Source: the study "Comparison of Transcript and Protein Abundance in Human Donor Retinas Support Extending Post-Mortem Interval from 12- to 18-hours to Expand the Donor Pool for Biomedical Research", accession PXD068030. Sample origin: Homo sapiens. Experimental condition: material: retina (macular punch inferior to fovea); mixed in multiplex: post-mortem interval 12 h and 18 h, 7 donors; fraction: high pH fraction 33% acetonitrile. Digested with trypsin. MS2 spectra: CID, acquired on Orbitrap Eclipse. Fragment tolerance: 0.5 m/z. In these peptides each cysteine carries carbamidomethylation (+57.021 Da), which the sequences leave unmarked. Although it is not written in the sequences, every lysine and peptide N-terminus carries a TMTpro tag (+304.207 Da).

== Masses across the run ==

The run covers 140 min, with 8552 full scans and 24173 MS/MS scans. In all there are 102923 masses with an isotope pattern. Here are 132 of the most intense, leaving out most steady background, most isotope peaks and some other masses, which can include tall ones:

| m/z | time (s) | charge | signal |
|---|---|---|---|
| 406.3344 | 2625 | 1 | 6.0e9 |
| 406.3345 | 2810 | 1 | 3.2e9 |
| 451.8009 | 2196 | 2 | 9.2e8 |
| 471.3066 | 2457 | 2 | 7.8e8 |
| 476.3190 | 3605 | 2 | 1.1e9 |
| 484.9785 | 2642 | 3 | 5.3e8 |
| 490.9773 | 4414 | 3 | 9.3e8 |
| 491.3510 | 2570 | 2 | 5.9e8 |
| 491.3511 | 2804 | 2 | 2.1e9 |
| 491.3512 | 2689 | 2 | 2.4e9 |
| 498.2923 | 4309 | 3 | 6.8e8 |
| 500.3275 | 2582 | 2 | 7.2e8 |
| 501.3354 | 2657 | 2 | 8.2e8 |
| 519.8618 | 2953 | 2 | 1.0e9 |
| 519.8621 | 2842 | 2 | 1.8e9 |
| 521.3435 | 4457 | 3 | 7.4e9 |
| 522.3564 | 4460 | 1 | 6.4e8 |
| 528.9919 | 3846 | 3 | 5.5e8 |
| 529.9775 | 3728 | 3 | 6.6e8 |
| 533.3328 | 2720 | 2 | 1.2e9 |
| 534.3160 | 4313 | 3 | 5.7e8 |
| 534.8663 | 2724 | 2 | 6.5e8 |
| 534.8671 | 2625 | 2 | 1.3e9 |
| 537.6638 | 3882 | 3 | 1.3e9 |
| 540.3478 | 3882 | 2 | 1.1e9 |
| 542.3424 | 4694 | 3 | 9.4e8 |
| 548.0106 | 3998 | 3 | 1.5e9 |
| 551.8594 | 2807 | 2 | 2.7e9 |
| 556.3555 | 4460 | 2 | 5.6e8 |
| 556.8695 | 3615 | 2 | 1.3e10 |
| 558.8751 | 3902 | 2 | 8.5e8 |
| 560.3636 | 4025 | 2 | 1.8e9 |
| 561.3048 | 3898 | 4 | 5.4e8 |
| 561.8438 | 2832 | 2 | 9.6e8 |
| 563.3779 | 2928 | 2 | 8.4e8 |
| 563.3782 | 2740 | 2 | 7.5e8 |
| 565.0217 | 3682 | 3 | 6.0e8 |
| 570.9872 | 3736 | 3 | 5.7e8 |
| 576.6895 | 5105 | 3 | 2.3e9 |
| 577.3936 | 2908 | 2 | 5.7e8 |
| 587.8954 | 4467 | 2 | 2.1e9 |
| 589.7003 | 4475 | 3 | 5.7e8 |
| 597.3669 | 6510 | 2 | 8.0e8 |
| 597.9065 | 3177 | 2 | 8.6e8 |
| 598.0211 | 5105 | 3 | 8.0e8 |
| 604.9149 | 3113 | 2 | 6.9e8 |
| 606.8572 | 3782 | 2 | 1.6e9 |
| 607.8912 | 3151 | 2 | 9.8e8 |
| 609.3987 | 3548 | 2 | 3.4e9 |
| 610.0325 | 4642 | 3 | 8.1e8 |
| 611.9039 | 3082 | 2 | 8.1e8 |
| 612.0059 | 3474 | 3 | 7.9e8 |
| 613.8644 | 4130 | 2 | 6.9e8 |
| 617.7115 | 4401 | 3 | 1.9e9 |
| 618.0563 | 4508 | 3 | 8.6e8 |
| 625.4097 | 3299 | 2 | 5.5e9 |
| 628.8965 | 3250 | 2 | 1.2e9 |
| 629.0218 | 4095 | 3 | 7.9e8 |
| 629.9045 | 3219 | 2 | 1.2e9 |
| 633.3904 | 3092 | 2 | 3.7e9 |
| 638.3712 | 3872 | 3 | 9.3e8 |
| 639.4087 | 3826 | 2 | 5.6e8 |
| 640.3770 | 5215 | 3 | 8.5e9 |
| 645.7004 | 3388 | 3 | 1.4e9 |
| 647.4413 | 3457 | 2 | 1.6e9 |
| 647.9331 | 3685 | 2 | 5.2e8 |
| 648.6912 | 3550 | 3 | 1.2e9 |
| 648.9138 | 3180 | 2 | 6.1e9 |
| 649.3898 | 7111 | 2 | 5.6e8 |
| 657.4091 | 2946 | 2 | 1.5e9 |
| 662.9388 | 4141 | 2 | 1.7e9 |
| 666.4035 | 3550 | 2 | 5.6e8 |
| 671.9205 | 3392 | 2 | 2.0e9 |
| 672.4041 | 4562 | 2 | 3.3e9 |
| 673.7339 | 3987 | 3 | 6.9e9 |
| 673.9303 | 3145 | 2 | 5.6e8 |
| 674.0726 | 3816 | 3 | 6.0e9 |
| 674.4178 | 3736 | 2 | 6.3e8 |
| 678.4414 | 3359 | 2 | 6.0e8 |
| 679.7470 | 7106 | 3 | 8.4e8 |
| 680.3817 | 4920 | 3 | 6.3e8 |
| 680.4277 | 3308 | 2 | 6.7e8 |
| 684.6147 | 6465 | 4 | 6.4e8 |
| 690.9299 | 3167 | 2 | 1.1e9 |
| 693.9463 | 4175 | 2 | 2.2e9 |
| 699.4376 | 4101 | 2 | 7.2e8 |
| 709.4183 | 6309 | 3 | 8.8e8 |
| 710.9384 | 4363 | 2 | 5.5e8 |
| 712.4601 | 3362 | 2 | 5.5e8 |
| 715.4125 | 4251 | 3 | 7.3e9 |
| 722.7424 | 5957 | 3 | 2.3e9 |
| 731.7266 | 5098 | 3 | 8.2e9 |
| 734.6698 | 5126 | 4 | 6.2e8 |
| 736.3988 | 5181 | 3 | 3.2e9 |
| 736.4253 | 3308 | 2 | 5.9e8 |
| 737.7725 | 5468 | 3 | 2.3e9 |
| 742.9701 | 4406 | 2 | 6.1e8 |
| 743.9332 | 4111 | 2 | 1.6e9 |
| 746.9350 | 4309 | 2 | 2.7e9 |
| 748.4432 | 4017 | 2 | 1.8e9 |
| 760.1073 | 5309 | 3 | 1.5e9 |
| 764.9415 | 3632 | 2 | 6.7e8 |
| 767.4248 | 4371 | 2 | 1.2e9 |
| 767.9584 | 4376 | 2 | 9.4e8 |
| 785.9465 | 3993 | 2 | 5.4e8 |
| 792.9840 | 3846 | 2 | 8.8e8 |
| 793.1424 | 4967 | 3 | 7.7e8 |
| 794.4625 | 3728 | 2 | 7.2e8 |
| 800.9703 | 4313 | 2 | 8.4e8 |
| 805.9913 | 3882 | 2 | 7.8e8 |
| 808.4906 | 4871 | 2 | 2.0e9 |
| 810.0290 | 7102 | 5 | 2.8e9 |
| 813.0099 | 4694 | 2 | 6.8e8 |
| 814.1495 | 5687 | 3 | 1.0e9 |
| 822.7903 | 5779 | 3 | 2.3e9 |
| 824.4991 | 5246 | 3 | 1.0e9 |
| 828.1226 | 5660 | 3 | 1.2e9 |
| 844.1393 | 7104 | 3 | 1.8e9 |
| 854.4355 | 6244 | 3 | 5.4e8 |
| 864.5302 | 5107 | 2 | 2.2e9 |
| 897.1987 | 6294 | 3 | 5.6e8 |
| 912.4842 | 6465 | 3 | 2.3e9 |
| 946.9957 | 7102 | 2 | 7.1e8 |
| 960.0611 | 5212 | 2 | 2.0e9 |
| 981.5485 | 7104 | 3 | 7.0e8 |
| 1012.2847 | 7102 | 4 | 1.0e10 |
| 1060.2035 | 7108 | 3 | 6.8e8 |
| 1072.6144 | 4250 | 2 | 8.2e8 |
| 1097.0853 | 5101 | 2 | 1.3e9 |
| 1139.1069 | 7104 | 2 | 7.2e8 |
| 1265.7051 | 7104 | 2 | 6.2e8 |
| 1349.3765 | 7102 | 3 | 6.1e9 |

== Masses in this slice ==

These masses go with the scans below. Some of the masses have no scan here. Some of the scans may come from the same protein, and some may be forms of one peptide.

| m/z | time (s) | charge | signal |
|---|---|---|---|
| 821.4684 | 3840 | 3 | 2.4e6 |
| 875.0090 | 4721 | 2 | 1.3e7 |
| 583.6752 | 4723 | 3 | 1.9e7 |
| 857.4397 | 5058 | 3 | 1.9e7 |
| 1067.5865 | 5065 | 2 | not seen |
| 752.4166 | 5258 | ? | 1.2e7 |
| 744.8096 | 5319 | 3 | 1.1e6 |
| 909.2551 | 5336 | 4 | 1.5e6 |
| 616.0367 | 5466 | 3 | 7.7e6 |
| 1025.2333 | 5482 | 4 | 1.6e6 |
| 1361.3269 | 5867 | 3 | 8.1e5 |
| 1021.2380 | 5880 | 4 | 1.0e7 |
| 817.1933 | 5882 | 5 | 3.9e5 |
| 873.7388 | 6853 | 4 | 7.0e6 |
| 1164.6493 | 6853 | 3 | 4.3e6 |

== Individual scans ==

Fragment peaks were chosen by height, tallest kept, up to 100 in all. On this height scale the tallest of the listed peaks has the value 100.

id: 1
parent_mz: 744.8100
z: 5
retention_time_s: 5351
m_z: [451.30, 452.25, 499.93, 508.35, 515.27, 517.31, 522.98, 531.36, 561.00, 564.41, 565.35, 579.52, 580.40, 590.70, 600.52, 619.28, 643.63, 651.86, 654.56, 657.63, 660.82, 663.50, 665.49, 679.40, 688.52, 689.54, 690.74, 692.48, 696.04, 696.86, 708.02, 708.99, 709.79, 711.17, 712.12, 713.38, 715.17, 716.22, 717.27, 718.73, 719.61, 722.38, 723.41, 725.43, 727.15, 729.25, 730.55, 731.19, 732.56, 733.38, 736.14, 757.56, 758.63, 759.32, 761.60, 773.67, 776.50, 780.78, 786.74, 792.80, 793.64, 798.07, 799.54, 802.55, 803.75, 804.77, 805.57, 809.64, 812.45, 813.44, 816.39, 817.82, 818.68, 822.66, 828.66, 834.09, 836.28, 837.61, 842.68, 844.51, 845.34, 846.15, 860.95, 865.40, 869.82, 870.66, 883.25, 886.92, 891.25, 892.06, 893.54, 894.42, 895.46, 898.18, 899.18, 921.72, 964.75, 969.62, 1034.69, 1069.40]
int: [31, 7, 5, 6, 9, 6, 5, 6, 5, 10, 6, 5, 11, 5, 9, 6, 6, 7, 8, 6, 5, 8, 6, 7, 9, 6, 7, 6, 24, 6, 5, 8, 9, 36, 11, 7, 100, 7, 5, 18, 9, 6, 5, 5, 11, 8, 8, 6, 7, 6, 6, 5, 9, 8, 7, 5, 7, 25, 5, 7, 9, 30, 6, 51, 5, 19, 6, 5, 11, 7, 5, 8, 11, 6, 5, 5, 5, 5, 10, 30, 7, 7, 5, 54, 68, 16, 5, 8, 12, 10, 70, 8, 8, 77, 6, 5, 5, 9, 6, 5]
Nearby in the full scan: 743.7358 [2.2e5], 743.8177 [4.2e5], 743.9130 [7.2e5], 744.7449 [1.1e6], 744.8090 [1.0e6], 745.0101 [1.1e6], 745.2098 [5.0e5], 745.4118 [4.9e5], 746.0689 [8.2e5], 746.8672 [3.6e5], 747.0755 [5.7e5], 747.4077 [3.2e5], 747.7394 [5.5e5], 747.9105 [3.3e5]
Marked peaks: nothing assigned
Candidate sequences: no confident match

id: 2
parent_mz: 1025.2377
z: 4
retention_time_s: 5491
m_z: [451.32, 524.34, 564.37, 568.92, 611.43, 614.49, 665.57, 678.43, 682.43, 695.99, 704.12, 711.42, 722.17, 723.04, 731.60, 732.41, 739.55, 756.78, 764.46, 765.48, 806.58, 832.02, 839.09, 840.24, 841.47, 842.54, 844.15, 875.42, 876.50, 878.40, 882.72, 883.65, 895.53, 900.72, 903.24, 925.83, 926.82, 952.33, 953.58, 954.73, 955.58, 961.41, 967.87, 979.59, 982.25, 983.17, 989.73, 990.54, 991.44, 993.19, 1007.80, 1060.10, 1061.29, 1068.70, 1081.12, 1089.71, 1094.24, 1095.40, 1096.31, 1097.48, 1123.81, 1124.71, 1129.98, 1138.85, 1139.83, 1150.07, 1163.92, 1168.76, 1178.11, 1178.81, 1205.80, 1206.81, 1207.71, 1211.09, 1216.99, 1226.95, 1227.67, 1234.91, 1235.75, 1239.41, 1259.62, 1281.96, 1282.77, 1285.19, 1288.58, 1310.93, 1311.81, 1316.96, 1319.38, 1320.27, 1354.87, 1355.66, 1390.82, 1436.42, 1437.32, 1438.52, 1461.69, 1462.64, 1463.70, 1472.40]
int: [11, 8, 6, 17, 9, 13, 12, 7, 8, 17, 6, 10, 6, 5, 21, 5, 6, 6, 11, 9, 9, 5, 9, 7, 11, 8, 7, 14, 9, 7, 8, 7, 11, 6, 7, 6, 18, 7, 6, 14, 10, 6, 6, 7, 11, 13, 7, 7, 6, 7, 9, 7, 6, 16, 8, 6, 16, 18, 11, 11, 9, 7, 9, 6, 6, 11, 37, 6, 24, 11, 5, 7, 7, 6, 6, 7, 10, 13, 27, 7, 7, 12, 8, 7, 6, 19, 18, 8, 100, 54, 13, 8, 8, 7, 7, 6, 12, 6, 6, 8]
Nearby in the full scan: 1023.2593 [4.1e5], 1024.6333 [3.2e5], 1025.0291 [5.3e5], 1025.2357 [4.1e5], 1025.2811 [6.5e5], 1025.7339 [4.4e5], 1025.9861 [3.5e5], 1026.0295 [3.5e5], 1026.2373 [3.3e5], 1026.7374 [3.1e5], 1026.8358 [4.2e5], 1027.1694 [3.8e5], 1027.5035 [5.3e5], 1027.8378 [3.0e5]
Marked peaks: y21++ = 1319.38, y5+ = 954.73, y22++ = 1354.87, b3+ = 665.57, b10+ = 1461.69, y1+ or a2+ = 451.32, y4+ = 841.47, b4+ = 764.46, b5+ = 895.53, b8+ = 1227.67, y5+ 13C = 955.58, b9+ = 1390.82, y3+ = 678.43, y23++ = 1436.42, y2+ = 564.37, b10+ 13C = 1462.64
Candidate sequences:
1. SSWVMTCAYAPSGNFVACGGLDNM(ox)CSIYNLK, 0.98
Protein: Guanine nucleotide-binding protein G(I)/G(S)/G(T) subunit beta-3 (GNB3, P16520)

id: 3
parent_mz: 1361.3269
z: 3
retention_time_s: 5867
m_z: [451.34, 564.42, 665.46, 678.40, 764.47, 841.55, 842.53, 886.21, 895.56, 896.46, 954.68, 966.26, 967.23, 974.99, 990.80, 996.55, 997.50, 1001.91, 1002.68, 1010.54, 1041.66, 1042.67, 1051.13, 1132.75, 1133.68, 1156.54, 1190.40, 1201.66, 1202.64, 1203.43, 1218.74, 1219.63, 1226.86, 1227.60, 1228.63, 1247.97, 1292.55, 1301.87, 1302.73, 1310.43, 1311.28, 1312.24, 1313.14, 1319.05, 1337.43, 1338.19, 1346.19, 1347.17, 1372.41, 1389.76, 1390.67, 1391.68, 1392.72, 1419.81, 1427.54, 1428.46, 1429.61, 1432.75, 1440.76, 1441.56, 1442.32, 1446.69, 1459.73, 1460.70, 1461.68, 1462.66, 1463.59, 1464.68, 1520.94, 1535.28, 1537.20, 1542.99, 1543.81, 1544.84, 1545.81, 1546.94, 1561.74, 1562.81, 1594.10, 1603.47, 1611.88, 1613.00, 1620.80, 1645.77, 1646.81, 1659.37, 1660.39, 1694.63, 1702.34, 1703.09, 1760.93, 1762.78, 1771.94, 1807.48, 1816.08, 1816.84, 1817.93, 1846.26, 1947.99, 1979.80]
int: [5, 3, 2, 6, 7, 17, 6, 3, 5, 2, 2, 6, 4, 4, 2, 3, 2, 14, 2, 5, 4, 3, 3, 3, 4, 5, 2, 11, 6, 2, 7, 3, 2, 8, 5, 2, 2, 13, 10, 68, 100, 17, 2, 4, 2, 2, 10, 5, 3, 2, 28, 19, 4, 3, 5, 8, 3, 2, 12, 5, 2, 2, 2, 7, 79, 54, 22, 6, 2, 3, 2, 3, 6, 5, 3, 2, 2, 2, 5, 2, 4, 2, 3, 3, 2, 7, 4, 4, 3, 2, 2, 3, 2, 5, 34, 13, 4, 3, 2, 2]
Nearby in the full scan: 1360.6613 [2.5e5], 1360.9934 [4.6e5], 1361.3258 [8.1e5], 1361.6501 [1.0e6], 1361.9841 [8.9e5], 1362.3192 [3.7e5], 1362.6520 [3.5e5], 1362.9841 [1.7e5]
Compared with scan 2, the neutral mass is about 15.96 Da lighter. Recurring here: scan 2's b5+, b8+, b9+, b10+, y2+, y3+, y4+ and y5+. Shifted by that mass, divided by the ion's charge: scan 2's y21++ to 1311.28, y23++ to 1428.46.
Marked peaks: y21++ = 1311.28, b10+ = 1461.68, b10+ 13C = 1462.66, b30++ = 1816.08, b9+ = 1390.67, b9+ 13C = 1391.68, y4+ = 841.55, y15-NH3++ or y15-H2O++ = 1001.91, y7+ = 1201.66, y23++ = 1428.46, b8+ = 1227.60, b4+ = 764.47, y7+ 13C = 1202.64, y4+ 13C = 842.53, y3+ = 678.40, b7+ = 1156.54, y15++ = 1010.54, b5+ = 895.56, b8+ 13C = 1228.63, y6+ = 1041.66, y17++ = 1133.68, y14++ = 974.99, b6+ = 996.55, y6+ 13C = 1042.67, y2+ = 564.42, b12+ = 1645.77, b6+ 13C = 997.50, y9+ = 1446.69, b3+ = 665.46, y5+ = 954.68, y10+ 13C = 1562.81, y10+ = 1561.74, b5+ 13C = 896.46, b12+ 13C = 1646.81
Candidate sequences:
1. SSWVMTCAYAPSGNFVACGGLDNMCSIYNLK, 0.90
Protein: Guanine nucleotide-binding protein G(I)/G(S)/G(T) subunit beta-3 (GNB3, P16520)

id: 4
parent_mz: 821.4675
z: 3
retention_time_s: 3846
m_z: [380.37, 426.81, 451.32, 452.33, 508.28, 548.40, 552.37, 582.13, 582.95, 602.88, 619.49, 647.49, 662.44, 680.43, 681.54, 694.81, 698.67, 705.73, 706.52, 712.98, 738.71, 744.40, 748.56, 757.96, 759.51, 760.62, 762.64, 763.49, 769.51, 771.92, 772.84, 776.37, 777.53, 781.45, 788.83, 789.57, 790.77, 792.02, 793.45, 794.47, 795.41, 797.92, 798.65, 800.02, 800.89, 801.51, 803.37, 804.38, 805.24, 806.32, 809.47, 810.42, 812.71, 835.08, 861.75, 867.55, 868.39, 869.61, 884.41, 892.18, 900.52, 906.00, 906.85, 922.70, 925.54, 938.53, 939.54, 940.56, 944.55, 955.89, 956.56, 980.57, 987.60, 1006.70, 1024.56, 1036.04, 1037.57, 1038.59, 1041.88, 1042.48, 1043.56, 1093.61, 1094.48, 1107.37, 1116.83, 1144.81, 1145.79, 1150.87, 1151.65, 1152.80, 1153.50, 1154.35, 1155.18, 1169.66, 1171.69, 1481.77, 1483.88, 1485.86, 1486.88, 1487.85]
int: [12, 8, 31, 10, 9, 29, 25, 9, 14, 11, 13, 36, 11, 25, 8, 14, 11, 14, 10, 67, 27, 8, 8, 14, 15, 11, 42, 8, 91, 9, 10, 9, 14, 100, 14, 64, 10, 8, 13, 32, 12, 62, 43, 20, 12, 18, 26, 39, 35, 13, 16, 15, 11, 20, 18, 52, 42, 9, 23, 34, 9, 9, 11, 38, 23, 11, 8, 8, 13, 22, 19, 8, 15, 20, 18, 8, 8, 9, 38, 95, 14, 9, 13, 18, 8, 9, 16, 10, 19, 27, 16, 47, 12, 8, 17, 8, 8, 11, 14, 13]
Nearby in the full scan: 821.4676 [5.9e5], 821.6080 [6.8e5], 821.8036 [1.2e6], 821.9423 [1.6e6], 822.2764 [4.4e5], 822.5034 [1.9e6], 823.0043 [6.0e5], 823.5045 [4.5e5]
Marked peaks: b8++ = 769.51, b7++ = 712.98, b6++ = 647.49, b10++ = 892.18, y4+ = 794.47, y1+ = 451.32, y3+ = 680.43, y2+ = 552.37, y5+ = 925.54, b12++ = 1006.70, b9++ = 835.08, b5++ = 582.95, y4+ 13C = 795.41, y3-H2O+ = 662.44, y1+ 13C = 452.33, y6+ = 1038.59, b2++ = 426.81, y3+ 13C = 681.54, y7+ = 1169.66
Candidate sequences:
1. KDIAQEMLMNQTK, 0.99
Protein: Cone cGMP-specific 3',5'-cyclic phosphodiesterase subunit alpha' (PDE6C, P51160)

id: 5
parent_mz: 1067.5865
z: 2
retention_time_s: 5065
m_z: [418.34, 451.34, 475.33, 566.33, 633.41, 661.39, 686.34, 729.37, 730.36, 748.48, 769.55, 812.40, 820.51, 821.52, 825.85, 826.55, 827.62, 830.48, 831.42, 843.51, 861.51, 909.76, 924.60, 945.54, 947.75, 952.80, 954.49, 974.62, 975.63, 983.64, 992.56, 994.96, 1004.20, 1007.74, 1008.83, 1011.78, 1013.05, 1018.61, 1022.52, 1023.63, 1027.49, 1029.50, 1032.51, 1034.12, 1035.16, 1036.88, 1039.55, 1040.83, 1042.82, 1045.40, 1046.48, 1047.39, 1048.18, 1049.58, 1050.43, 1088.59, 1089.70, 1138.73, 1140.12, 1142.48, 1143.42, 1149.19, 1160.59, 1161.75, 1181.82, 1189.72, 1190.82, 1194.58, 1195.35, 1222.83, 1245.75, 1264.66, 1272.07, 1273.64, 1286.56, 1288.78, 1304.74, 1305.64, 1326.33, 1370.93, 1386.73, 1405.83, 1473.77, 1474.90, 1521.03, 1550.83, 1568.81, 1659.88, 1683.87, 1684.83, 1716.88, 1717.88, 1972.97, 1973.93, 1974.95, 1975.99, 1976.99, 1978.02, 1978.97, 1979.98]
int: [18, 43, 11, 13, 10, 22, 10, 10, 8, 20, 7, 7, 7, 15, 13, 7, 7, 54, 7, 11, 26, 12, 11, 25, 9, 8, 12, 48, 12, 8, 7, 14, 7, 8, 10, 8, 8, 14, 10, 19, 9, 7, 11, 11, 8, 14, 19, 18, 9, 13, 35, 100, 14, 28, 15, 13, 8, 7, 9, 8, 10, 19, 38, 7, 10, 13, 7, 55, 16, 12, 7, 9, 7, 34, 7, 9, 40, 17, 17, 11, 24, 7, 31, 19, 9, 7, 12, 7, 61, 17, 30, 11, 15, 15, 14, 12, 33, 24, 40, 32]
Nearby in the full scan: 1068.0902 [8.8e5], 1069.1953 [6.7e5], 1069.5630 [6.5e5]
Marked peaks: b12+ = 1683.87, y4+ = 830.48, b6+ = 974.62, y1+ = 451.34, b9+ = 1304.74, y7+ = 1160.59, y6+ = 1046.48, y8+ = 1273.64, y10+ = 1473.77, y12+ = 1716.88, b5+ = 861.51, y5+ = 945.54, y9+ = 1386.73, b3+ = 661.39, b4+ = 748.48, y10+ 13C = 1474.90, b1+ = 418.34, b9+ 13C = 1305.64, b12+ 13C = 1684.83, b7+ = 1088.59, y2+ = 566.33, b8+ = 1189.72, b11+ = 1568.81, b6+ 13C = 975.63, y12+ 13C = 1717.88, b2+ = 475.33, b5-H2O+ = 843.51, a3+ = 633.41, y3+ = 729.37, b7+ 13C = 1089.70, b10+ = 1405.83, y6-NH3+ = 1029.50, y11+ = 1659.88, y4+ 13C = 831.42, b11-H2O+ = 1550.83, y4-H2O+ = 812.40, b8+ 13C = 1190.82
Candidate sequences:
1. LGWSLLNTDTYDK, 0.99
Protein: Cone cGMP-specific 3',5'-cyclic phosphodiesterase subunit alpha' (PDE6C, P51160)

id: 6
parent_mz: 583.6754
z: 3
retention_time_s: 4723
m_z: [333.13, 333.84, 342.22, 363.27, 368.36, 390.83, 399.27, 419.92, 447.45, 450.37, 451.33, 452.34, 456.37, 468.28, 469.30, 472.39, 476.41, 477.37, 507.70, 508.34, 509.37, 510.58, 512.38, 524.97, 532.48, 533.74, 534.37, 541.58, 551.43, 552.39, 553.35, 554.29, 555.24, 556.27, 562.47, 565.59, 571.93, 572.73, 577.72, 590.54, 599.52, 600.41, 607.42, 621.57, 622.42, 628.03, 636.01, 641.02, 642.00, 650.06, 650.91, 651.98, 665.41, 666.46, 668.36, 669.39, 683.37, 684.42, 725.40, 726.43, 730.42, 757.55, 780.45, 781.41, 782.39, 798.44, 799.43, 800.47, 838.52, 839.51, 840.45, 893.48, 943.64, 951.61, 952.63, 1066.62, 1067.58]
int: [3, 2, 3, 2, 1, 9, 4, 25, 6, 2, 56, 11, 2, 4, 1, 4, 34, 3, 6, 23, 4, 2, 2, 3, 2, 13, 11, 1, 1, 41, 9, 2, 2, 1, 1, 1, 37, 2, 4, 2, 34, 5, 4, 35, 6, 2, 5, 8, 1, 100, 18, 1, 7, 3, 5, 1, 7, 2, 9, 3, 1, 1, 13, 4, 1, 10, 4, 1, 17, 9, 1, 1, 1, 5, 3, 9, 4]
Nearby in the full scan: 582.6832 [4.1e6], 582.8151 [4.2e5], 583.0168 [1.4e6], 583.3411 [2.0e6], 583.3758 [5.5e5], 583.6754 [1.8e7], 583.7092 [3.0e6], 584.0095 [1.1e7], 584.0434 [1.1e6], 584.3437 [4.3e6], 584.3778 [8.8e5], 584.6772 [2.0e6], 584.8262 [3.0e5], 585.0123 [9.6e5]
Marked peaks: b9++ = 650.06, y1+ = 451.33, y2+ = 552.39, b6++ = 476.41, b8++ = 599.52, b5++ = 419.92, b5+ = 838.52, b7++ = 533.74, y4-H2O+ = 780.45, y1+ 13C = 452.34, y4+ = 798.44, y2+ 13C = 553.35, b4+ = 725.40, b5+ 13C = 839.51, b7+ = 1066.62, b9-H2O++ = 641.02, y3+ = 683.37, y3-H2O+ = 665.41, b3+ = 668.36, b6+ = 951.61, b7+ 13C = 1067.58, b1+ = 468.28, y4+ 13C = 799.43, b4+ 13C = 726.43, y3++ = 342.22, b6+ 13C = 952.63, y5++ = 456.37, b2+ = 555.24, y3+ 13C = 684.42, b3+ 13C = 669.39, b1+ 13C = 469.30
Candidate sequences:
1. YSIGLLDMTK, 0.99
Protein: Cone cGMP-specific 3',5'-cyclic phosphodiesterase subunit alpha' (PDE6C, P51160)

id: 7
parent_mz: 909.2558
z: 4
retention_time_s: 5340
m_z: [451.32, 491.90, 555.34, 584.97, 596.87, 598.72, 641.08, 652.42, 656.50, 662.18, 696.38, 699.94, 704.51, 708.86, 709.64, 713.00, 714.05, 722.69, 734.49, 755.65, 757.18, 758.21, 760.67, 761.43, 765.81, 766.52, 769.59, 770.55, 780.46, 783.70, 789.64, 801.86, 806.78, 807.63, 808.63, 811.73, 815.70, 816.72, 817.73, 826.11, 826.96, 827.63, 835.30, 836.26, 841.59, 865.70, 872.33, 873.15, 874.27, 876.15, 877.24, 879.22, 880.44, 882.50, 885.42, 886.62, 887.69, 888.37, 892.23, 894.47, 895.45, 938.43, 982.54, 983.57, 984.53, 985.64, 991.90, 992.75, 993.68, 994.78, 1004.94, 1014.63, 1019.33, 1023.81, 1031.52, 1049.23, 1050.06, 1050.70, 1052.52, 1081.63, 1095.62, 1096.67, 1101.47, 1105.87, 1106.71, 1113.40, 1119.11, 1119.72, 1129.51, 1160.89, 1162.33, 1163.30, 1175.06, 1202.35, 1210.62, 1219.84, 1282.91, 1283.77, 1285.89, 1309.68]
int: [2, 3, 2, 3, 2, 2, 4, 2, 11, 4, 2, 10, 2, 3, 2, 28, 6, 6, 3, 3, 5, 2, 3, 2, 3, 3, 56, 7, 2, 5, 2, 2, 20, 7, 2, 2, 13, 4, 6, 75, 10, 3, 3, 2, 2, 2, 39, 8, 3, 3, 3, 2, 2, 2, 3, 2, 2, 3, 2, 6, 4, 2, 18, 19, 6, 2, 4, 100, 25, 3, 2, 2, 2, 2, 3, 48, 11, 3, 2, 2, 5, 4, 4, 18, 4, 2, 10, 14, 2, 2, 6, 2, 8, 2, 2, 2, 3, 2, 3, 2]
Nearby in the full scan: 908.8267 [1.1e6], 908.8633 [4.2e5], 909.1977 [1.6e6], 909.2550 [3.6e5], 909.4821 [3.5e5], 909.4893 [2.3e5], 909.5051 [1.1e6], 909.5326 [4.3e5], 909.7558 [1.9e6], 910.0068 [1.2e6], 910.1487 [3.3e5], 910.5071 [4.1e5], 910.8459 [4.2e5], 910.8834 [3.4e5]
Marked peaks: y17++ = 992.75, b13++ = 826.11, b12++ = 769.59, y18++ = 1049.23, b11++ = 713.00, y17-H2O++ = 983.57, y19++ = 1105.87, b10++ = 656.50, y18+++ = 699.94, y8+ = 1031.52, y1+ = 451.32
Candidate sequences:
1. HIAQLAGNSDLILPVPAFNVIN(deam)GGSHAGNK, 0.70
2. HIAQLAGNSDLILPVPAFN(deam)VINGGSHAGNK, 0.05
3. HIAQLAGNSDLILPVPAFNVINGGSHAGN(deam)K, 0.05
The fragments leave the site open.
Protein: Gamma-enolase (ENO2, P09104)

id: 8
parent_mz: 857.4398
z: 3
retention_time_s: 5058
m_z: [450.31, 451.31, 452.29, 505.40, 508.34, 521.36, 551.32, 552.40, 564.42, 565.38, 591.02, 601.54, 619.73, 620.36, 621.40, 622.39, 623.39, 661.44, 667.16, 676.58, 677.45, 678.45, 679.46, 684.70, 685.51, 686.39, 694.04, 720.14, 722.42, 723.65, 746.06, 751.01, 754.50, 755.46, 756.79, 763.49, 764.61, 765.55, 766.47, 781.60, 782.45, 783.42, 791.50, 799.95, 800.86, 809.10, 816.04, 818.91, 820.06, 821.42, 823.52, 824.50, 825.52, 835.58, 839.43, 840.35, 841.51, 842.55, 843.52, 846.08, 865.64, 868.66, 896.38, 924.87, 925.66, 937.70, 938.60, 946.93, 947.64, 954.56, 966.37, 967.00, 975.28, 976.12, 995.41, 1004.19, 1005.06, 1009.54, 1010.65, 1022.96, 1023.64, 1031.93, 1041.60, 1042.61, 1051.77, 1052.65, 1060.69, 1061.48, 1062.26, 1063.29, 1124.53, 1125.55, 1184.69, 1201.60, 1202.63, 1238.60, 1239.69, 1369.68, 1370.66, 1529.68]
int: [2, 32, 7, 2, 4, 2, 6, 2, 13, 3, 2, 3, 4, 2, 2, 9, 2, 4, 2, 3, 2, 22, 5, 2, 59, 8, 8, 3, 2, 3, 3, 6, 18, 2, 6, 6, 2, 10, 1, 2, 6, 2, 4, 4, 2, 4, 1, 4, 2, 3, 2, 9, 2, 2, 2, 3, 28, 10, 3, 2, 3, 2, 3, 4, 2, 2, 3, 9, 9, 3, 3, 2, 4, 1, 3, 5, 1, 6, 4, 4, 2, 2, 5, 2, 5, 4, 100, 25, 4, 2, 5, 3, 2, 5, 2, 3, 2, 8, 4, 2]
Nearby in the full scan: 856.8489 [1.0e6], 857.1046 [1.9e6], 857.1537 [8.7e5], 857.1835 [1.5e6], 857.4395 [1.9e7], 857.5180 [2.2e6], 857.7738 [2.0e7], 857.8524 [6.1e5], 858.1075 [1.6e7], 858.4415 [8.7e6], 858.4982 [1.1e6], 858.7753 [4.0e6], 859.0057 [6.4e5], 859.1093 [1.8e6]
Relative to scan 3, the neutral mass is about 1511.66 Da lighter. The peaks in common include that scan's y2+, y3+, y4+, y5+, y6+ and y7+. Shifted by that mass, divided by the ion's charge: scan 3's b30++ to 1060.69 (b16++ here).
Marked peaks: b16++ = 1060.69, b10++ = 685.51, y1+ = 451.31, y4+ = 841.51, y3+ = 678.45, a4+ = 754.50, y2+ = 564.42, y4+ 13C = 842.55, b11++ = 765.55, y4-NH3+ = 824.50, b14++ = 946.93, b3+ = 622.39, b10+ = 1369.68, b2+ = 551.32, b7+ = 1009.54, b4+ = 782.45, y3+ 13C = 679.46, y6+ = 1041.60, y7+ = 1201.60, b8+ = 1124.53, b10+ 13C = 1370.66, y3-NH3+ = 661.44, b5-H2O+ = 821.42, y2+ 13C = 565.38, b9+ = 1238.60, y5+ = 954.56, b8+ 13C = 1125.55, b6+ = 896.38, y4-NH3+ 13C = 825.52, b4+ 13C = 783.42, y6-H2O+ = 1023.64, b9+ 13C = 1239.69, y6+ 13C = 1042.61, y7+ 13C = 1202.63, b11+ = 1529.68, b3+ 13C = 623.39, b2+ 13C = 552.40, b5+ = 839.43
Candidate sequences:
1. FVACGGLDNMCSIYNLK, 0.99
Protein: Guanine nucleotide-binding protein G(I)/G(S)/G(T) subunit beta-3 (GNB3, P16520)

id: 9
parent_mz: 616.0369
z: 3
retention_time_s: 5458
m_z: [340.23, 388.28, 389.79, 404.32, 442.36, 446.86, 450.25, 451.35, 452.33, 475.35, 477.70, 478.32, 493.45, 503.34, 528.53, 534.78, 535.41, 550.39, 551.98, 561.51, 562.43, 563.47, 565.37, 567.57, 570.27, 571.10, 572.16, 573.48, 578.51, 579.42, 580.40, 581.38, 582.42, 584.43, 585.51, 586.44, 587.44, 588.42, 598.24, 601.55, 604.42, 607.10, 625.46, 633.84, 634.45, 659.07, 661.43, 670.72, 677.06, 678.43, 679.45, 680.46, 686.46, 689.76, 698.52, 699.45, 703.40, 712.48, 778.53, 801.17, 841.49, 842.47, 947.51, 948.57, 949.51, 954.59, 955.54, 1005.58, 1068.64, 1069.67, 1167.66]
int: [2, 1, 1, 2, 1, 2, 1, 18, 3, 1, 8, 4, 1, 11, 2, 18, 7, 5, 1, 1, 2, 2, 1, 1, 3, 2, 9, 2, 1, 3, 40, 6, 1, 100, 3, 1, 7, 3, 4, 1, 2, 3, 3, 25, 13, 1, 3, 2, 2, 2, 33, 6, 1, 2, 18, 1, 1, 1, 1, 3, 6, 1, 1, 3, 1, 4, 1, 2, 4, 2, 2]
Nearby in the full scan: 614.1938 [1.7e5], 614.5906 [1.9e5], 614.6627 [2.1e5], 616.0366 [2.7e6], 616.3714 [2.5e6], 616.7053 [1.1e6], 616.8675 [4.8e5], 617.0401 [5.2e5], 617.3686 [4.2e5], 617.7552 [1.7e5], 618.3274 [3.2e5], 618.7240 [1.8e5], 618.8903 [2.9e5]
Marked peaks: b7++ = 584.43, y2+ = 580.40, y3+ = 679.45, b8++ = 633.84, y1+ = 451.35, b6++ = 534.78, b9++ = 698.52, y6++ = 503.34, y3+ 13C = 680.46, y2+ 13C = 581.38, b4+ = 841.49, b6+ = 1068.64, b5+ = 954.59, y3-H2O+ = 661.43, y1+ 13C = 452.33, y2-H2O+ = 562.43, y6+ = 1005.58, b7+ = 1167.66, b6+ 13C = 1069.67, b4+ 13C = 842.47, b5+ 13C = 955.54
Candidate sequences:
1. LFFEINVVEK, 0.99
Protein: Cone cGMP-specific 3',5'-cyclic phosphodiesterase subunit alpha' (PDE6C, P51160)

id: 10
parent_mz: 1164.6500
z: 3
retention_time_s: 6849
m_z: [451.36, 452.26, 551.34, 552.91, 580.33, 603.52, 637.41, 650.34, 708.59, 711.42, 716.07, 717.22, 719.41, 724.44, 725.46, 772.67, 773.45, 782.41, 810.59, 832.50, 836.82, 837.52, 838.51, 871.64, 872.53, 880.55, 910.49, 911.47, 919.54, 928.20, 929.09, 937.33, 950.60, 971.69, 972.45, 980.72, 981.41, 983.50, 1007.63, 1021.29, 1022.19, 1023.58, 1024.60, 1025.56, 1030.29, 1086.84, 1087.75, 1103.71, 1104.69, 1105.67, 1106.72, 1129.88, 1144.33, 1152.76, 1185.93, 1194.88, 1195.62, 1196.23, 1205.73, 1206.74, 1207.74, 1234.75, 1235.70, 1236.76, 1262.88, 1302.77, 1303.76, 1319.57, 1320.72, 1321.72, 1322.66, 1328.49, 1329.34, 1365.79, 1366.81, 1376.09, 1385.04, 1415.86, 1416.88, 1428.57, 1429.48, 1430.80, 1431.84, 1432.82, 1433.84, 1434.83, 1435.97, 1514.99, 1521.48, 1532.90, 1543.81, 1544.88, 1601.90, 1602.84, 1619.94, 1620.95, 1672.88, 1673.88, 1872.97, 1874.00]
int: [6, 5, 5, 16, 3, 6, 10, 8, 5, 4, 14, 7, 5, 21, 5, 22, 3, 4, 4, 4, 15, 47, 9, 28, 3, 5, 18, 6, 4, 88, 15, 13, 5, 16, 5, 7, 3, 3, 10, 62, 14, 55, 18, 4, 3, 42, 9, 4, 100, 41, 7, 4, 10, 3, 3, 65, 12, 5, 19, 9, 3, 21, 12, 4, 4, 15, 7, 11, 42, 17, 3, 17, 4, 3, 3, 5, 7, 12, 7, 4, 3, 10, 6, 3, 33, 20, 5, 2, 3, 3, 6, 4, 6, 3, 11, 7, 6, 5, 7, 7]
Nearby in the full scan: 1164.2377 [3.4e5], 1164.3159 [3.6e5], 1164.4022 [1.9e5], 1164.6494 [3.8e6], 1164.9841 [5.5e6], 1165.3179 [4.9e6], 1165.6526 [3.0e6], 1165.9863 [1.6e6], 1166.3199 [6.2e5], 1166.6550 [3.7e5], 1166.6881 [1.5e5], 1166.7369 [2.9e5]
Marked peaks: y8+ = 1104.69, b14-H2O++ = 928.20, b19++ = 1194.88, b16-H2O++ = 1021.29, b6+ = 1023.58, y5+ = 837.52, b17++ = 1086.84, y10+ = 1320.72, y8+ 13C = 1105.67, y11+ = 1433.84, b13-H2O++ = 871.64, b11++ = 772.67, b8+ = 1234.75, y4+ = 724.44, y11+ 13C = 1434.83, y9+ = 1205.73, b6+ 13C = 1024.60, b5+ = 910.49, b22++ = 1328.49, y10+ 13C = 1321.72, b15-H2O++ = 971.69, y8++ = 552.91, y10-H2O+ = 1302.77, b10++ = 716.07, b14++ = 937.33, y11-H2O+ = 1415.86, b8+ 13C = 1235.70, y13+ = 1619.94, b10+ = 1430.80, y3+ = 637.41, b18++ = 1144.33, y7+ = 1007.63, y9+ 13C = 1206.74, y5+ 13C = 838.51, y13+ 13C = 1620.95, b14+ 13C = 1874.00, b14+ = 1872.97, b15++ = 980.72, b12+ = 1672.88, b5+ 13C = 911.47, y13-H2O+ = 1601.90, b10+ 13C = 1431.84, b11+ = 1543.81, y9++ = 603.52, y1+ = 451.36, b2+ = 551.34, y6+ = 950.60, y4+ 13C = 725.46, b13++ = 880.55, b12+ 13C = 1673.88, b3+ = 711.42, y13++ = 810.59, b11+ 13C = 1544.88, y19++ = 1129.88, b4+ = 782.41, y13-H2O+ 13C = 1602.84, y12+ = 1532.90, y2+ = 580.33, y12-H2O+ = 1514.99
Candidate sequences:
1. FVCAQLPNPVLESISVIDTPGILSGEK, 0.99
Protein: EH domain-containing protein 3 (EHD3, Q9NZN3)

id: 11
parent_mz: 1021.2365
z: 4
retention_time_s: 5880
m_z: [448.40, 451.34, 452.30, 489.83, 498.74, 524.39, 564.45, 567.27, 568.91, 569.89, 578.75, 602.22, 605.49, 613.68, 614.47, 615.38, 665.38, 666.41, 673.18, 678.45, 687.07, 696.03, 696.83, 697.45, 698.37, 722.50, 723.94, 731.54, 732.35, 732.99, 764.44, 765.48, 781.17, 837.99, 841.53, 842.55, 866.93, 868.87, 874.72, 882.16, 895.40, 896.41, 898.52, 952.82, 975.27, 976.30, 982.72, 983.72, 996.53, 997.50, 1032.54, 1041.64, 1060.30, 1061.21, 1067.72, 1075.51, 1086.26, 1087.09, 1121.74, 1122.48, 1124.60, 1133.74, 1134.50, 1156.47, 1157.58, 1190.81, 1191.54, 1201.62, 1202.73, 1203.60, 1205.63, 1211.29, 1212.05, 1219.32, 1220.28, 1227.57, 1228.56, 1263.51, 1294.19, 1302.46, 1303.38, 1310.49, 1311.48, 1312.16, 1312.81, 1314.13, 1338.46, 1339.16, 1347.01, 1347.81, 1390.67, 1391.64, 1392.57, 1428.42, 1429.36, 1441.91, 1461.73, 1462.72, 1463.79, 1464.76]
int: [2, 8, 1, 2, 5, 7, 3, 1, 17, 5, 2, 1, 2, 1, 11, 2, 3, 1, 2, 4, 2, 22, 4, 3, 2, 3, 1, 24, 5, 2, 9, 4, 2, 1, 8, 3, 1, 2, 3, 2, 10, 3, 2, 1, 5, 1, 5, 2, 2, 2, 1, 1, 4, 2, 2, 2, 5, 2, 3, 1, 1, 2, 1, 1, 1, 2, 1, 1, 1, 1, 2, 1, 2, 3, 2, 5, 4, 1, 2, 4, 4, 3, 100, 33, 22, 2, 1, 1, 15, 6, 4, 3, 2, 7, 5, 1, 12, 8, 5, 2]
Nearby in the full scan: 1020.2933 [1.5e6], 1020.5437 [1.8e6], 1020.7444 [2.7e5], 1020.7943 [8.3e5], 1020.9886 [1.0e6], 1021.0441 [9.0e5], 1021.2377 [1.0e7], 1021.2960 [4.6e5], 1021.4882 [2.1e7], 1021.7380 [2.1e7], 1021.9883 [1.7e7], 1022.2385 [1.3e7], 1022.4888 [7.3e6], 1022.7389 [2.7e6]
Same neutral mass as scan 3, at another charge and at about the same time. Recurring here: scan 3's b9+, b10+, y2+, y3+, y4+, y17++, y21++ and y23++.
Marked peaks: y21++ = 1311.48, b10++ = 731.54, b9++ = 696.03, y22++ = 1347.01, b10+ = 1461.73, b8++ = 614.47, b5+ = 895.40, b4+ = 764.44, b10+ 13C = 1462.72, y4+ = 841.53, y23++ = 1428.42, b8+ = 1227.57, y3+ = 678.45, b9+ = 1390.67, b4+ 13C = 765.48, b8+ 13C = 1228.56, y19++ = 1219.32, b3+ = 665.38, b5+ 13C = 896.41, y4+ 13C = 842.55, y2+ = 564.45, b9+ 13C = 1391.64, b6+ = 996.53, y17++ = 1133.74, b6+ 13C = 997.50, b3+ 13C = 666.41
Candidate sequences:
1. SSWVMTCAYAPSGNFVACGGLDNMCSIYNLK, 0.99
Protein: Guanine nucleotide-binding protein G(I)/G(S)/G(T) subunit beta-3 (GNB3, P16520)

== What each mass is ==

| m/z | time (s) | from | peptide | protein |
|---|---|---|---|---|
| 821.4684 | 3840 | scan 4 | KDIAQEMLMNQTK | PDE6C |
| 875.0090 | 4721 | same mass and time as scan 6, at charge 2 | YSIGLLDMTK | PDE6C |
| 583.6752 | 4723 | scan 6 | YSIGLLDMTK | PDE6C |
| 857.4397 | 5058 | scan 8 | FVACGGLDNMCSIYNLK | GNB3 |
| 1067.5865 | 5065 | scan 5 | LGWSLLNTDTYDK | PDE6C |
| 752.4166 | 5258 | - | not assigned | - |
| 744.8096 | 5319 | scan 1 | not assigned | - |
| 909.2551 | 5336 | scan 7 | HIAQLAGNSDLILPVPAFNVIN(deam)GGSHAGNK (site uncertain) | ENO2 |
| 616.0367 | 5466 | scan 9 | LFFEINVVEK | PDE6C |
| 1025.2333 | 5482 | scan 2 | SSWVMTCAYAPSGNFVACGGLDNM(ox)CSIYNLK | GNB3 |
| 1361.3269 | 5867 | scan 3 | SSWVMTCAYAPSGNFVACGGLDNMCSIYNLK | GNB3 |
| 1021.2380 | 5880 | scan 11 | SSWVMTCAYAPSGNFVACGGLDNMCSIYNLK | GNB3 |
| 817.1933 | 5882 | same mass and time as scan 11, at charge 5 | SSWVMTCAYAPSGNFVACGGLDNMCSIYNLK | GNB3 |
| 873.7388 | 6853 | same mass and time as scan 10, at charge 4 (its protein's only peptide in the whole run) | FVCAQLPNPVLESISVIDTPGILSGEK | EHD3 (rests on one peptide) |
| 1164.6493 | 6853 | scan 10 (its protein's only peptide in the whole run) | FVCAQLPNPVLESISVIDTPGILSGEK | EHD3 (rests on one peptide) |

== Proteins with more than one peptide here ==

- Scans 2, 3, 8 and 11: 2 peptides of Guanine nucleotide-binding protein G(I)/G(S)/G(T) subunit beta-3 (GNB3, P16520). These scans cover residues 97-127 of its 340 residues.
- Scans 4, 5, 6 and 9: 4 peptides of Cone cGMP-specific 3',5'-cyclic phosphodiesterase subunit alpha' (PDE6C, P51160). These scans cover residues 277-286, 429-441, 449-461 and 528-537 of its 858 residues.